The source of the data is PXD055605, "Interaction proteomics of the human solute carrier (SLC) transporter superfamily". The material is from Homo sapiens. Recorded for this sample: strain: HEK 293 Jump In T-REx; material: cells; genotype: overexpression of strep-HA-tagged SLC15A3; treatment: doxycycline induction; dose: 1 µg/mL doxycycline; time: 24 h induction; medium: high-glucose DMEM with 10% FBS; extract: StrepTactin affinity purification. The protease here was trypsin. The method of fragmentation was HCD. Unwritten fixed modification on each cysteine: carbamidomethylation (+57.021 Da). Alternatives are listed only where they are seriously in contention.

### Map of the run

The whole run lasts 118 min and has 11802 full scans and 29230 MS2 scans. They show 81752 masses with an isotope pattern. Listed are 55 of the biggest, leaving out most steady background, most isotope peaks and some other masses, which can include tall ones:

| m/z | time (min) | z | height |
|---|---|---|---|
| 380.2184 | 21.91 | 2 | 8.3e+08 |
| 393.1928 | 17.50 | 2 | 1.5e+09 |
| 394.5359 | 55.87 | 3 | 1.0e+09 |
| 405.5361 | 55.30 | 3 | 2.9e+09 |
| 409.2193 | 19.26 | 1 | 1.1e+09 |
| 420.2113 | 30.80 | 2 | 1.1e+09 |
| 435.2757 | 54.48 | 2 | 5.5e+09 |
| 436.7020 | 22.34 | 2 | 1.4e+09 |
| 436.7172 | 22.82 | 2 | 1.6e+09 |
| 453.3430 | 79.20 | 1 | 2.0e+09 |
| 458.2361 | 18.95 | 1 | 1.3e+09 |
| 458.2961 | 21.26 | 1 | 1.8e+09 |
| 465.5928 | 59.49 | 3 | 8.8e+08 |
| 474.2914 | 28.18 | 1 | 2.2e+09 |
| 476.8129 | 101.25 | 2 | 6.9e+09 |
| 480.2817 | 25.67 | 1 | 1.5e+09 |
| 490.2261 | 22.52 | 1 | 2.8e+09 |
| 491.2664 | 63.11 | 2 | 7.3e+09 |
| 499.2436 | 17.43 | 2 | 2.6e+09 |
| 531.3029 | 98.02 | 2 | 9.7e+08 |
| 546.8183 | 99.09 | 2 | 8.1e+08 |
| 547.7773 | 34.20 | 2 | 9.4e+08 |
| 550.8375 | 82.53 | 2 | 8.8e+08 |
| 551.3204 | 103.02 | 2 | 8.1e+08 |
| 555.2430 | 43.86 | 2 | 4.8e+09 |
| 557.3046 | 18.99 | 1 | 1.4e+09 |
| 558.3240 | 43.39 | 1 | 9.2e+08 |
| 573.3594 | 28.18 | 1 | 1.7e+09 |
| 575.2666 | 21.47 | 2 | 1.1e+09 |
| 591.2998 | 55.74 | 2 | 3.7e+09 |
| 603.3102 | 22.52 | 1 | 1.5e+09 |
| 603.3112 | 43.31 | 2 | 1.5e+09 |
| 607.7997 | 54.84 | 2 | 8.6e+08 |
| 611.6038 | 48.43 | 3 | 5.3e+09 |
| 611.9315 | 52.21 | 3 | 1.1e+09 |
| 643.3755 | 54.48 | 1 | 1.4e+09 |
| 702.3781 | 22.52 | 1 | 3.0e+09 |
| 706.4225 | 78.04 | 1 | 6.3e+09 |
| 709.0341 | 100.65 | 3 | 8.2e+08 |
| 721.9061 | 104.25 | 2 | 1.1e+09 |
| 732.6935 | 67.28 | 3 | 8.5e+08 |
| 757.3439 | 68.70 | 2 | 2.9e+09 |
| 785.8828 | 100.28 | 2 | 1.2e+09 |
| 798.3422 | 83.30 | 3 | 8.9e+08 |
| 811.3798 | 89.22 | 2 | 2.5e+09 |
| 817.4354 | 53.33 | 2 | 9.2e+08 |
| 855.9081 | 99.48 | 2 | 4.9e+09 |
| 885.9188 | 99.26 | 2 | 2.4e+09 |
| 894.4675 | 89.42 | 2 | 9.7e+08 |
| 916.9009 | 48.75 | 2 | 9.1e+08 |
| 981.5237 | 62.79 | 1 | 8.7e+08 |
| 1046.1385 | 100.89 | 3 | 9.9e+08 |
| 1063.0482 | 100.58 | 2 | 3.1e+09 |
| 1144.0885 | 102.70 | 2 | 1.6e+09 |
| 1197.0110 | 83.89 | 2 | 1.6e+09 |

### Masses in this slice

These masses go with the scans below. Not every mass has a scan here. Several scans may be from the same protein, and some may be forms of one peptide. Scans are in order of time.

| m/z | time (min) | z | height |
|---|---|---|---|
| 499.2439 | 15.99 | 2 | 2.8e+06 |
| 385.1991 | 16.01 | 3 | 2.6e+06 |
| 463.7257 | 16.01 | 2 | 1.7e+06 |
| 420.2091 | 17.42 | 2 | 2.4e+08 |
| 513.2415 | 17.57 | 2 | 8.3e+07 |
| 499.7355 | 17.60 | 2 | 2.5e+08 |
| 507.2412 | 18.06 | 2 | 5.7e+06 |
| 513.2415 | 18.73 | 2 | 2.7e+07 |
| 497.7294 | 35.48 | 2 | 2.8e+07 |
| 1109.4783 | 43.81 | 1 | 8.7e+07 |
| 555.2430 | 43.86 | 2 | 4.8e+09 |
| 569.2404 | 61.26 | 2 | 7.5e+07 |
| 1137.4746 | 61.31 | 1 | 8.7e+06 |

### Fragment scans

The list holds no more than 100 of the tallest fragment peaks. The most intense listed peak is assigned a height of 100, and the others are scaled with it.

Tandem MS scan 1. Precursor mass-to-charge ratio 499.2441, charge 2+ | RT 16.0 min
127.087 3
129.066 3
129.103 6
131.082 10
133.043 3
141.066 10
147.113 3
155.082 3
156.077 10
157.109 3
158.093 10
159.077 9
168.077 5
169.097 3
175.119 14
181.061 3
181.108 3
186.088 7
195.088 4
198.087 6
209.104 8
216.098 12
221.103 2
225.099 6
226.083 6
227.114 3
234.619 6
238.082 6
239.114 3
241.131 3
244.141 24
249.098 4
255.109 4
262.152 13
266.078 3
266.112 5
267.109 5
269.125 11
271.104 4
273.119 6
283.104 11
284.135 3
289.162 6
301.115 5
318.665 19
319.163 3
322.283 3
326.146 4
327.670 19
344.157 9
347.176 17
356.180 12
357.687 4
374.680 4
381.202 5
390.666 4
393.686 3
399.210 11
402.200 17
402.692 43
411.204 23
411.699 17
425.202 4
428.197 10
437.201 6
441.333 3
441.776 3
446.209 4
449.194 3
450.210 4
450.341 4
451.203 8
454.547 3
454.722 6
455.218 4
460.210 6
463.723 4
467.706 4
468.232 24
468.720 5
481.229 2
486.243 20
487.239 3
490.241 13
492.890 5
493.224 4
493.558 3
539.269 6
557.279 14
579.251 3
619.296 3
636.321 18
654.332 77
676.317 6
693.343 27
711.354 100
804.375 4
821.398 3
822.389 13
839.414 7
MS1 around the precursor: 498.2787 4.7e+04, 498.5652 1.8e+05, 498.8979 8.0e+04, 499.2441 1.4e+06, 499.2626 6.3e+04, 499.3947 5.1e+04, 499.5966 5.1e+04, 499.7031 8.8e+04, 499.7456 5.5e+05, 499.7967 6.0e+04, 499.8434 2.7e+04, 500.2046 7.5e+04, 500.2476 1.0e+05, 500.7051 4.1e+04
Rank 1: ASQGPASHSR
Match probability: 99%
From: Solute carrier family 15 member 3 (SLC15A3, Q8IY34)
Fragment ions: 127.087 [int GP-CO], 131.082 [a2], 141.066 [b2-H2O], 155.082 [int GP], 157.109 [y1-H2O], 158.093 [y1-NH3], 159.077 [b2], 169.097 [int PA], 175.119 [y1], 186.088 [int QG], 198.087 [int SQ-H2O], 216.098 [int SQ], 225.099 [int SH], 244.141 [y2-H2O], 255.109 [int SQG-H2O], 262.152 [y2], 269.125 [b3-H2O], 273.119 [int SQG], 318.665 [y6-H2O 2+], 326.146 [b4-H2O], 327.670 [y6 2+], 344.157 [b4], 347.176 [y7-H2O 2+], 356.180 [y7 2+], 381.202 [y3-H2O], 399.210 [y3], 411.204 [y8-H2O 2+], 411.699 [y8-NH3 2+], 454.722 [y9-H2O 2+], 455.218 [y9-NH3 2+], 463.723 [y9 2+], 468.232 [y4-H2O], 486.243 [y4], 490.241 [parent-H2O 2+], 539.269 [y5-H2O], 557.279 [y5], 636.321 [y6-H2O], 654.332 [y6], 693.343 [y7-H2O], 711.354 [y7], 821.398 [y8-H2O], 822.389 [y8-NH3], 839.414 [y8]

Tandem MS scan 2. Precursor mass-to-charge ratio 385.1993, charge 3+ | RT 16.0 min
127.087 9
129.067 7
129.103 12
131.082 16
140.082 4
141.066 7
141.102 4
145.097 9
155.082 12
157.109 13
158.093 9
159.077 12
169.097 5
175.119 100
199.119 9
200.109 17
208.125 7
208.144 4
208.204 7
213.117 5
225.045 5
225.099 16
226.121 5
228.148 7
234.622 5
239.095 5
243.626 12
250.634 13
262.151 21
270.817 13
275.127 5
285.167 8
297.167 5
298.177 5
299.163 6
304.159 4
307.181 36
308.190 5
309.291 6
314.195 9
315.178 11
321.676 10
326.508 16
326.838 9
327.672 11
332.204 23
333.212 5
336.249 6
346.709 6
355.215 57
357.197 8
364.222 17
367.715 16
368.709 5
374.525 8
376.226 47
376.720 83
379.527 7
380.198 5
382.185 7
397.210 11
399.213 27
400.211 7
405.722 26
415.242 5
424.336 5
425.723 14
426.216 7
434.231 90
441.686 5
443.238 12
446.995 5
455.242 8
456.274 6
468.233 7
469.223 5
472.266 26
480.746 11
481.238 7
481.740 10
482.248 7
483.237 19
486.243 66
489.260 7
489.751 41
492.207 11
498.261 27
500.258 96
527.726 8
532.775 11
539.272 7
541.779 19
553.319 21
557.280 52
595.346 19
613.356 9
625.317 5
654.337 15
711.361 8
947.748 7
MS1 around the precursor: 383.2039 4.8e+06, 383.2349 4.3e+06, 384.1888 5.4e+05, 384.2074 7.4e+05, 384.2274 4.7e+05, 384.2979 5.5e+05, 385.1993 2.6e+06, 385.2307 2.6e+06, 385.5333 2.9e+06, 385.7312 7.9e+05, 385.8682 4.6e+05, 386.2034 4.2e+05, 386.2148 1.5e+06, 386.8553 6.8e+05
Relative to scan 1, the neutral mass is about 156.10 Da heavier. The peaks in common include that scan's y1, y2, y3, y4, y5, y6, y6 2+ and y7. Shifted by that mass: that scan's b2 to 315.178 (b3 here), b4 to 500.258 (b5 here).
Rank 1: RASQGPASHSR
Match probability: 99%
From: Solute carrier family 15 member 3 (SLC15A3, Q8IY34)
Fragment ions: 157.109 [y1-H2O], 158.093 [b3 2+], 175.119 [y1], 200.109 [y3 2+], 213.117 [b4-H2O 2+], 226.121 [int GPA], 228.148 [b2], 234.622 [y4-H2O 2+], 243.626 [y4 2+], 250.634 [b5 2+], 262.151 [y2], 297.167 [b3-H2O], 299.163 [b6 2+], 315.178 [b3], 327.672 [y6 2+], 379.527 [parent-NH3 3+], 382.185 [y3-NH3], 399.213 [y3], 415.242 [a4], 426.216 [b4-NH3], 443.238 [b4], 468.233 [y4-H2O], 469.223 [y4-NH3], 472.266 [a5], 481.238 [b10-H2O 2+], 482.248 [b5-H2O], 483.237 [b5-NH3], 486.243 [y4], 500.258 [b5], 539.272 [y5-H2O], 557.280 [y5], 654.337 [y6], 711.361 [y7]

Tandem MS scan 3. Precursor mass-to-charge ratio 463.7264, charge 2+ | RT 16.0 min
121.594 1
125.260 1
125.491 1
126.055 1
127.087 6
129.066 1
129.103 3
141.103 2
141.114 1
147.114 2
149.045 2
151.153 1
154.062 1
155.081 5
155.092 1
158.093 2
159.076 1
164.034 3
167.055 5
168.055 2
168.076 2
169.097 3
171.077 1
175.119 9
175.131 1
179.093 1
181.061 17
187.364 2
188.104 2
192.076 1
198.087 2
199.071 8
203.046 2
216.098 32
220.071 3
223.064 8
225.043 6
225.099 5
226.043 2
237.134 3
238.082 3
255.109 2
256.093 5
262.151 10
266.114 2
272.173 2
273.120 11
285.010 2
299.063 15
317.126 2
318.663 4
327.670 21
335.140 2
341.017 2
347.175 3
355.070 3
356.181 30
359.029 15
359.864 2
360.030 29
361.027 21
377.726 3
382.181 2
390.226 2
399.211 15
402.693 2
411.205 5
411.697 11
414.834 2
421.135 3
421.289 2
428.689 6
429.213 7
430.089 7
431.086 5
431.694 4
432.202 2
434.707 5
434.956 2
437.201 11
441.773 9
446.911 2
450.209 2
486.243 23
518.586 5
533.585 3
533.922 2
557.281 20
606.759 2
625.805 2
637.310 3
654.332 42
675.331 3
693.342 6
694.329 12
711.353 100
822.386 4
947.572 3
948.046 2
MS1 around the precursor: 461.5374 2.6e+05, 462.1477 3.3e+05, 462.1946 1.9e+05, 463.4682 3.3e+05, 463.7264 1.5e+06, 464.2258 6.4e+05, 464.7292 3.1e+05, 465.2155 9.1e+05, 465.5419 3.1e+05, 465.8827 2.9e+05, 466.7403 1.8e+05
Relative to scan 1, the neutral mass is about 71.04 Da lighter. The two peak together, so the shorter may have broken off the longer in the ion source. Shared peaks include that scan's y2, y3, y4, y5, y6, y6 2+, y7 and y7 2+. Shifted by that mass: scan 1's b4 to 273.120 (b3 here).
Rank 1: SQGPASHSR
Match probability: 99%
From: Solute carrier family 15 member 3 (SLC15A3, Q8IY34)
Fragment ions: 127.087 [int GP-CO], 141.103 [int PA-CO], 155.081 [int GP], 158.093 [y1-NH3], 159.076 [int AS], 169.097 [int PA], 175.119 [y1], 188.104 [a2], 198.087 [b2-H2O], 199.071 [b2-NH3], 216.098 [b2], 225.099 [int SH], 255.109 [b3-H2O], 256.093 [b3-NH3], 262.151 [y2], 273.120 [b3], 318.663 [y6-H2O 2+], 327.670 [y6 2+], 347.175 [y7-H2O 2+], 356.181 [y7 2+], 382.181 [y3-NH3], 399.211 [y3], 411.205 [y8-H2O 2+], 411.697 [y8-NH3 2+], 486.243 [y4], 557.281 [y5], 637.310 [y6-NH3], 654.332 [y6], 693.342 [y7-H2O], 694.329 [y7-NH3], 711.353 [y7], 822.386 [y8-NH3]

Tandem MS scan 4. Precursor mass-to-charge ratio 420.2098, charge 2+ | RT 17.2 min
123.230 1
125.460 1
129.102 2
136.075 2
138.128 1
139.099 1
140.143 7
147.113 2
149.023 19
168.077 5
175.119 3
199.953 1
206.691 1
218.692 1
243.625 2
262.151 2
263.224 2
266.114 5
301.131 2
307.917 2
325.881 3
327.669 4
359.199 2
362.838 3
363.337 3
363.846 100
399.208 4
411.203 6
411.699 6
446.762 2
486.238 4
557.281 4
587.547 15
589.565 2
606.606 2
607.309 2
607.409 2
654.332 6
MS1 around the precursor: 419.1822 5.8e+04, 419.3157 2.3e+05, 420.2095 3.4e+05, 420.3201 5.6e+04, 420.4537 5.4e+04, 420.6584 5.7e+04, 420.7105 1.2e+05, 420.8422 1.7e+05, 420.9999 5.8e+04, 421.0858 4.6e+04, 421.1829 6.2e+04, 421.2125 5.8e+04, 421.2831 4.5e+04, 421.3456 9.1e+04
Relative to scan 3, the neutral mass is about 87.03 Da lighter. Recurring here: that scan's y1, y2, y3, y4, y5, y6 and y6 2+.
Rank 1: QGPASHSR
Match probability: 99%
From: Solute carrier family 15 member 3 (SLC15A3, Q8IY34)
Fragment ions: 168.077 [b2-H2O], 175.119 [y1], 243.625 [y4 2+], 262.151 [y2], 266.114 [b3-NH3], 327.669 [y6 2+], 399.208 [y3], 411.203 [parent-H2O 2+], 411.699 [parent-NH3 2+], 486.238 [y4], 557.281 [y5], 654.332 [y6]

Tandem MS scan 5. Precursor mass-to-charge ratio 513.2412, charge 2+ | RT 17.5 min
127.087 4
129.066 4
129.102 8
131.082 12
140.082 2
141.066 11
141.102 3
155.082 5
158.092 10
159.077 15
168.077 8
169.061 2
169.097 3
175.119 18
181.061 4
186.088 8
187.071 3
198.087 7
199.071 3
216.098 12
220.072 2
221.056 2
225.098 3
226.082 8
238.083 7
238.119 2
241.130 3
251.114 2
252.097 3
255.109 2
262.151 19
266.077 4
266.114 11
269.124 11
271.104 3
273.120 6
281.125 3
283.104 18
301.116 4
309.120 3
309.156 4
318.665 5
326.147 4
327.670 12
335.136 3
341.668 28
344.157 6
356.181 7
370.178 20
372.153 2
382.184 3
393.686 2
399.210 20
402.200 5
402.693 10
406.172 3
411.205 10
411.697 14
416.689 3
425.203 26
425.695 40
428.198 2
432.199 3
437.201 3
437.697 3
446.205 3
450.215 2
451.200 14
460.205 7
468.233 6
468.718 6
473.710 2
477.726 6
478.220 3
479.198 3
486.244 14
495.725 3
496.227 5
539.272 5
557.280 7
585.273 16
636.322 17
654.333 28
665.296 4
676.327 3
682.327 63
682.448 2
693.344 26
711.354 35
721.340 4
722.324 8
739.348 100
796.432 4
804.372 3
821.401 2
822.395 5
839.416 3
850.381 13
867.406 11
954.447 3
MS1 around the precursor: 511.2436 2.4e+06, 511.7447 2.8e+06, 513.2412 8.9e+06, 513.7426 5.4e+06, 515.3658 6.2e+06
Rank 1: no confident match

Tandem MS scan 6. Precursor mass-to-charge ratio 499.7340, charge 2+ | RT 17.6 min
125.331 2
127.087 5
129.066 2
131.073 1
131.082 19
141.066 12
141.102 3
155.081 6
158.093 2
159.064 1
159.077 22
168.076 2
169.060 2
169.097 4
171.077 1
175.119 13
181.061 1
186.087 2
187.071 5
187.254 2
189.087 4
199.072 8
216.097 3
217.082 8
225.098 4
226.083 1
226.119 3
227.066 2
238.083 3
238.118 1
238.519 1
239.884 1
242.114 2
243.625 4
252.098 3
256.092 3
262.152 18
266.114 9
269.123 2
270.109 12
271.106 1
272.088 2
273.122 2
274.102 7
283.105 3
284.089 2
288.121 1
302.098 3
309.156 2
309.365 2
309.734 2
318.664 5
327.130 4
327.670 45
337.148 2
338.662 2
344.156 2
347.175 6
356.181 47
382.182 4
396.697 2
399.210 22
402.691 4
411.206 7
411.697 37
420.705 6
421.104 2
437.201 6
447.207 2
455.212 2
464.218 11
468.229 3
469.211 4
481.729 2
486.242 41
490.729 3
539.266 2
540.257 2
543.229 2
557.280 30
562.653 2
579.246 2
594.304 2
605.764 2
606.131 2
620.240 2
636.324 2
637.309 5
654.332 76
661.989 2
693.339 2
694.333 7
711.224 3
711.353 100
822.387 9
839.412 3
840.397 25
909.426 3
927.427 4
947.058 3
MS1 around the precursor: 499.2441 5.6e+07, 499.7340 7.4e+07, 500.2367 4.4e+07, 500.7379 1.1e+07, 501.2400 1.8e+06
Compared with scan 1, this peptide measures about 0.98 Da heavier. Recurring here: scan 1's y2, y3, y4, y5, y6, y6 2+, y7 and y7 2+. Shifted by that mass, divided by the ion's charge: that scan's y8 to 840.397, y9 2+ to 464.218.
Rank 1: ASQ(+0.98)GPASHSR
Match probability: 99%
From: Solute carrier family 15 member 3 (SLC15A3, Q8IY34)
Fragment ions: 127.087 [int GP-CO], 131.082 [a2], 141.066 [b2-H2O], 141.102 [int PA-CO], 155.081 [int GP], 158.093 [y1-NH3], 159.077 [b2], 169.097 [int PA], 175.119 [y1], 187.071 [int Q(+0.98)G], 189.087 [int SQ(+0.98)-CO], 199.072 [int SQ(+0.98)-H2O], 217.082 [int SQ(+0.98)], 225.098 [int SH], 226.119 [int GPA], 256.092 [int SQ(+0.98)G-H2O], 262.152 [y2], 270.109 [b3-H2O], 274.102 [int SQ(+0.98)G], 288.121 [b3], 318.664 [y6-H2O 2+], 327.130 [b4-H2O], 327.670 [y6 2+], 347.175 [y7-H2O 2+], 356.181 [y7 2+], 382.182 [y3-NH3], 399.210 [y3], 411.697 [y8-H2O 2+], 420.705 [y8 2+], 455.212 [y9-H2O 2+], 464.218 [y9 2+], 468.229 [y4-H2O], 486.242 [y4], 490.729 [parent-H2O 2+], 539.266 [y5-H2O], 540.257 [y5-NH3], 557.280 [y5], 636.324 [y6-H2O], 637.309 [y6-NH3], 654.332 [y6], 693.339 [y7-H2O], 694.333 [y7-NH3], 711.353 [y7], 822.387 [y8-H2O], 840.397 [y8], 909.426 [y9-H2O], 927.427 [y9]

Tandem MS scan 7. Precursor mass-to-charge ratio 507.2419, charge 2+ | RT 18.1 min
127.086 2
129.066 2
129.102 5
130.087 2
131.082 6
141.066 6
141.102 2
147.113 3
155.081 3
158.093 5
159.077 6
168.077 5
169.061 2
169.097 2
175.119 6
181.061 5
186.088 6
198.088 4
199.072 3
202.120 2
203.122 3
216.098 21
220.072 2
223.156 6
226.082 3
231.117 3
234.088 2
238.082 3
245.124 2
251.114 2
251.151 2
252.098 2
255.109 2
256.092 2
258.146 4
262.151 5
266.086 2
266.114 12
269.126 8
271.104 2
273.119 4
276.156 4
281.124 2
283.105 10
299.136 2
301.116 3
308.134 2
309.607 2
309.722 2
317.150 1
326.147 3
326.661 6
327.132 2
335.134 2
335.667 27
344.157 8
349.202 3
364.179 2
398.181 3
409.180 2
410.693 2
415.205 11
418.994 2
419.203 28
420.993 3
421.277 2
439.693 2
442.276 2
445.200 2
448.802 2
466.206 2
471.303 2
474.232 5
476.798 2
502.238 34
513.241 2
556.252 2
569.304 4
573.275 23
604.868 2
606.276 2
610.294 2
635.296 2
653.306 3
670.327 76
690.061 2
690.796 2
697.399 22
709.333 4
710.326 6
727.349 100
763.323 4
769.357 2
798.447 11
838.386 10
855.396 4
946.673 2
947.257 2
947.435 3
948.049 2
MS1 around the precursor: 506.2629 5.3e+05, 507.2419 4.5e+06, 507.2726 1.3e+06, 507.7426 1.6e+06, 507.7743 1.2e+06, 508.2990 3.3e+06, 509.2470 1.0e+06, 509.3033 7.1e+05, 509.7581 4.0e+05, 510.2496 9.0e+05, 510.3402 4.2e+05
Relative to scan 1, the neutral mass is about 16.00 Da heavier. The peaks in common include scan 1's b2, b4, y1 and y2. Moved by the same mass, divided by the ion's charge: that scan's y3 to 415.205, y4 to 502.238, y5 to 573.275, y6 to 670.327, y6 2+ to 335.667.
Rank 1: ASQGPASH(+15.99)SR
Match probability: 90%
From: Solute carrier family 15 member 3 (SLC15A3, Q8IY34)
Fragment ions: 127.086 [int GP-CO], 131.082 [a2], 141.066 [b2-H2O], 141.102 [int PA-CO], 155.081 [int GP], 158.093 [y1-NH3], 159.077 [b2], 169.097 [int PA], 175.119 [y1], 186.088 [int QG], 198.088 [int SQ-H2O], 216.098 [int SQ], 245.124 [y2-NH3], 255.109 [int SQG-H2O], 262.151 [y2], 269.126 [b3-H2O], 273.119 [int SQG], 326.147 [b4-H2O], 326.661 [y6-H2O 2+], 327.132 [b4-NH3], 335.667 [y6 2+], 344.157 [b4], 364.179 [y7 2+], 398.181 [y3-NH3], 409.180 [int PASH(+15.99)], 415.205 [y3], 419.203 [y8-H2O 2+], 502.238 [y4], 556.252 [y5-NH3], 573.275 [y5], 653.306 [y6-NH3], 670.327 [y6], 709.333 [y7-H2O], 710.326 [y7-NH3], 727.349 [y7], 838.386 [y8-NH3]

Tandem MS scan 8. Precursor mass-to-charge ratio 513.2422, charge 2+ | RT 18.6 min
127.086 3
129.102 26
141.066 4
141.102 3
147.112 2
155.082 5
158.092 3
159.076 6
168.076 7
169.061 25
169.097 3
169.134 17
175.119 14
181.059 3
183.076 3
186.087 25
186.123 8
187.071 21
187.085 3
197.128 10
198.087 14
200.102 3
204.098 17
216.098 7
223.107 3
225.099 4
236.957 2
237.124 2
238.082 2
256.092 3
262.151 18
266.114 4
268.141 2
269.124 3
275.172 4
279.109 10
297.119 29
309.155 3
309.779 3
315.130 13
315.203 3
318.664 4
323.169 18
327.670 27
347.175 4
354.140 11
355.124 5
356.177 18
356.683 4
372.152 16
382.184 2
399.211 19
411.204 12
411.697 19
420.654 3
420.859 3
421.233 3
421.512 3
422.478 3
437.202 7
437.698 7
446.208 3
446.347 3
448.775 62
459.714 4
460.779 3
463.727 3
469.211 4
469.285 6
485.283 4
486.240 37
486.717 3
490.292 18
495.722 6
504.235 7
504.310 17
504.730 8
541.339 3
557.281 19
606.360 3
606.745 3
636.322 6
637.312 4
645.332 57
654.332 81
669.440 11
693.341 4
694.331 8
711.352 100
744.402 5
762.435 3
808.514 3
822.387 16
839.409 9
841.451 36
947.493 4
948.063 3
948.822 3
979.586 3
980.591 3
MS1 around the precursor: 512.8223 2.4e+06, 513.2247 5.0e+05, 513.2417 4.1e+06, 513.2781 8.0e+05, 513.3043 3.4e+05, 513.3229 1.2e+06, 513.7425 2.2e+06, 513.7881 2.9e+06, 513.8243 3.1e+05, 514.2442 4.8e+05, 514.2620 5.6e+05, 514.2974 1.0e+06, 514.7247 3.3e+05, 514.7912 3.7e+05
Relative to scan 1, this peptide measures about 28.00 Da heavier. The peaks in common include that scan's y4, y5, y6, y6 2+, y7, y7 2+, y8 and y9 2+. Shifted by that mass: scan 1's b2 to 187.071, b4 to 372.152.
Rank 1: (+27.99)-ASQGPASHSR
Match probability: 90%
From: Solute carrier family 15 member 3 (SLC15A3, Q8IY34)
Fragment ions: 127.086 [int GP-CO], 141.102 [int PA-CO], 155.082 [int GP], 158.092 [y1-NH3], 159.076 [a2], 169.061 [b2-H2O], 169.097 [int PA], 175.119 [y1], 186.087 [int QG], 187.071 [b2], 198.087 [int SQ-H2O], 216.098 [int SQ], 225.099 [int SH], 262.151 [y2], 297.119 [b3-H2O], 315.130 [b3], 318.664 [y6-H2O 2+], 327.670 [y6 2+], 347.175 [y7-H2O 2+], 354.140 [b4-H2O], 355.124 [b4-NH3], 356.177 [y7 2+], 372.152 [b4], 382.184 [y3-NH3], 399.211 [y3], 411.204 [y8-H2O 2+], 411.697 [y8-NH3 2+], 463.727 [y9 2+], 469.211 [b5], 486.240 [y4], 504.235 [parent-H2O 2+], 504.730 [parent-NH3 2+], 557.281 [y5], 636.322 [y6-H2O], 637.312 [y6-NH3], 654.332 [y6], 693.341 [y7-H2O], 694.331 [y7-NH3], 711.352 [y7], 822.387 [y8-NH3], 839.409 [y8]

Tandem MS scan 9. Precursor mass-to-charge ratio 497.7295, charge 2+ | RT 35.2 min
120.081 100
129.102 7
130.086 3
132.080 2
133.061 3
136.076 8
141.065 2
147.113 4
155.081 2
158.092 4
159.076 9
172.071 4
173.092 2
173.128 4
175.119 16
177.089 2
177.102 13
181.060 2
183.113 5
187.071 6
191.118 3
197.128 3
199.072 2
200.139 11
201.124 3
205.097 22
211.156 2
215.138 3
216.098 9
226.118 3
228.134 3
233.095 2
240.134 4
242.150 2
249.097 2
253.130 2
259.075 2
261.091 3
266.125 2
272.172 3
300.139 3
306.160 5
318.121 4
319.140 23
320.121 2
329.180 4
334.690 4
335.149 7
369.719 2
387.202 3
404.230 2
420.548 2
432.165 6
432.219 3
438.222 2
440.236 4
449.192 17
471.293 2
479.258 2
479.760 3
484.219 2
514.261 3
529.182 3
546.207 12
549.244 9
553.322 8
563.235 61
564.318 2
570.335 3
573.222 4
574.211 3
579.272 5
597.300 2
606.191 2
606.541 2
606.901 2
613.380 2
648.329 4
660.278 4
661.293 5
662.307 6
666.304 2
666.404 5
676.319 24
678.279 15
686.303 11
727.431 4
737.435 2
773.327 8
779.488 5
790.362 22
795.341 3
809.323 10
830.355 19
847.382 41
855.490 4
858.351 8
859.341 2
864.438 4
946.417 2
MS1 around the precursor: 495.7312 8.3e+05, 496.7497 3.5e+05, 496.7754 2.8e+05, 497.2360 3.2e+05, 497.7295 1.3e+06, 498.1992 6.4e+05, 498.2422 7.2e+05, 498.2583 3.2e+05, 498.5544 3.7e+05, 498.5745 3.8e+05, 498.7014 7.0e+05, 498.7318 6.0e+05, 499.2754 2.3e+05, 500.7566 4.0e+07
Rank 1: FGNINNCR
Match probability: 99%
From: Solute carrier family 15 member 3 (SLC15A3, Q8IY34)
Fragment ions: 120.081 [immonium F], 158.092 [y1-NH3], 172.071 [int GN], 175.119 [y1], 177.102 [a2], 200.139 [int NI-CO], 205.097 [b2], 228.134 [int NI], 318.121 [y2-NH3], 319.140 [b3], 335.149 [y2], 432.165 [y3-NH3], 449.192 [y3], 546.207 [y4-NH3], 563.235 [y4], 676.319 [y5], 790.362 [y6], 830.355 [y7-NH3], 847.382 [y7]

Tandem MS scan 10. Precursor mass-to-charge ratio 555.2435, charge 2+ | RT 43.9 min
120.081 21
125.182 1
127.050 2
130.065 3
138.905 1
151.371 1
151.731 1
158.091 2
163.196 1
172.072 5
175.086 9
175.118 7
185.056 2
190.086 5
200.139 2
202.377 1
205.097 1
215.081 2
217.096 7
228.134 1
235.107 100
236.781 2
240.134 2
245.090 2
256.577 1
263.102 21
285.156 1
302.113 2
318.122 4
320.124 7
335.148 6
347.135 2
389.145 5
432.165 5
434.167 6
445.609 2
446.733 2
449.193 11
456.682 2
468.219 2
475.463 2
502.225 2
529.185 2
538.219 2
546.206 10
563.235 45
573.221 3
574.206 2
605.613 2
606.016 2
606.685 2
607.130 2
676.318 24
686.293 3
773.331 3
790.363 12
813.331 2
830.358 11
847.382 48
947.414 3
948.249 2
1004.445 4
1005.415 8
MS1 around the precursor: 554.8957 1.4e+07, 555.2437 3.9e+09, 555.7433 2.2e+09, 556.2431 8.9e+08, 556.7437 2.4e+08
Against scan 9, the neutral mass is about 115.03 Da heavier. Recurring here: scan 9's y1, y2, y3, y4, y5, y6 and y7. Moved by the same mass: scan 9's b2 to 320.124 (b3 here), b3 to 434.167 (b4 here).
Rank 1: DFGNINNCR
Match probability: 99%
From: Solute carrier family 15 member 3 (SLC15A3, Q8IY34)
Fragment ions: 120.081 [immonium F], 158.091 [y1-NH3], 172.072 [int GN], 175.118 [y1], 200.139 [int NI-CO], 205.097 [int FG], 228.134 [int NI], 235.107 [a2], 245.090 [b2-H2O], 263.102 [b2], 285.156 [int GNI], 302.113 [b3-H2O], 318.122 [y2-NH3], 320.124 [b3], 335.148 [y2], 432.165 [y3-NH3], 434.167 [b4], 449.193 [y3], 546.206 [y4-NH3], 563.235 [y4], 676.318 [y5], 773.331 [y6-NH3], 790.363 [y6], 830.358 [y7-NH3], 847.382 [y7]

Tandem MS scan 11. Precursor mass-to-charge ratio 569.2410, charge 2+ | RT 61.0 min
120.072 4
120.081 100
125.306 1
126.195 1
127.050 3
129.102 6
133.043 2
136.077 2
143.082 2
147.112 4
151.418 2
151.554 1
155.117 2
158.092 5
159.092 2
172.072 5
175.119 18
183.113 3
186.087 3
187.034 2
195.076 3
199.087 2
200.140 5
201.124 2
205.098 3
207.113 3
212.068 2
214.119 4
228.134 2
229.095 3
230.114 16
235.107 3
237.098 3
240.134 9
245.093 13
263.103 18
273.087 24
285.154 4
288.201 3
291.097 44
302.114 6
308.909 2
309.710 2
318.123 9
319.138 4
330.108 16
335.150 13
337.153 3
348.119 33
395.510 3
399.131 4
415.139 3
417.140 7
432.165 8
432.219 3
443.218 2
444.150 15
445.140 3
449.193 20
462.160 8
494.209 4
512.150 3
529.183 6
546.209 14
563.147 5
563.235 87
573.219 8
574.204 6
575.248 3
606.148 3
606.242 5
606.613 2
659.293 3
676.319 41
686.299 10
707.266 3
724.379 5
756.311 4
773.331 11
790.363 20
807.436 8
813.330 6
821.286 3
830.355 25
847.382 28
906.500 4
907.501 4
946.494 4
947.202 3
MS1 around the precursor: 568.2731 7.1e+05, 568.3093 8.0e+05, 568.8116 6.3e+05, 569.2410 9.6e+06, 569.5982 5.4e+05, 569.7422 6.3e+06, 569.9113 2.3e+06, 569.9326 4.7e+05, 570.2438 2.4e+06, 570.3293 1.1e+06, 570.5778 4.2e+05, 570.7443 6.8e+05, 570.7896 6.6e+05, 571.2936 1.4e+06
Compared with scan 10, the neutral mass is about 27.99 Da heavier. Recurring here: scan 10's y1, y2, y3, y4, y5, y6 and y7. Shifted by that mass: that scan's b2 to 291.097, b3 to 348.119, b4 to 462.160.
Rank 1: (+27.99)-DFGNINNCR
Match probability: 85%
From: Solute carrier family 15 member 3 (SLC15A3, Q8IY34)
Fragment ions: 120.081 [immonium F], 133.043 [immonium C(cam)], 158.092 [y1-NH3], 172.072 [int GN], 175.119 [y1], 200.140 [int NI-CO], 205.098 [int FG], 228.134 [int NI], 229.095 [int NN], 263.103 [a2], 273.087 [b2-H2O], 285.154 [int GNI], 291.097 [b2], 318.123 [y2-NH3], 319.138 [int FGN], 330.108 [b3-H2O], 335.150 [y2], 348.119 [b3], 432.165 [y3-NH3], 444.150 [b4-H2O], 445.140 [b4-NH3], 449.193 [y3], 462.160 [b4], 546.209 [y4-NH3], 563.235 [y4], 575.248 [b5], 659.293 [y5-NH3], 676.319 [y5], 773.331 [y6-NH3], 790.363 [y6], 830.355 [y7-NH3], 847.382 [y7]

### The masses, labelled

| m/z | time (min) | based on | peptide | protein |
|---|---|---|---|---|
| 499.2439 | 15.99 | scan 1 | ASQGPASHSR | SLC15A3 |
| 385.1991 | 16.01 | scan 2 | RASQGPASHSR | SLC15A3 |
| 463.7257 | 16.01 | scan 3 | SQGPASHSR | SLC15A3 |
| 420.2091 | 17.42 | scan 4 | QGPASHSR | SLC15A3 |
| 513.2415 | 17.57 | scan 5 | unassigned | - |
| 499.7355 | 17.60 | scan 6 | ASQ(+0.98)GPASHSR | SLC15A3 |
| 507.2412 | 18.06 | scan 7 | ASQGPASH(+15.99)SR | SLC15A3 |
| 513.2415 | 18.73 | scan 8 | (+27.99)-ASQGPASHSR | SLC15A3 |
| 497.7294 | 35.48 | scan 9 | FGNINNCR | SLC15A3 |
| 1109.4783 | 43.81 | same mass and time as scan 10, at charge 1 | DFGNINNCR | SLC15A3 |
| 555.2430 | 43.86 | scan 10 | DFGNINNCR | SLC15A3 |
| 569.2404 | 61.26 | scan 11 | (+27.99)-DFGNINNCR | SLC15A3 |
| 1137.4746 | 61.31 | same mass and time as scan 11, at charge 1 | (+27.99)-DFGNINNCR | SLC15A3 |

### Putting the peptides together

- Scans 1, 2, 3, 4, 6, 7, 8, 9, 10 and 11: 6 peptides of Solute carrier family 15 member 3 (SLC15A3, Q8IY34). These scans cover residues 529-537 and 565-575 of its 581 residues.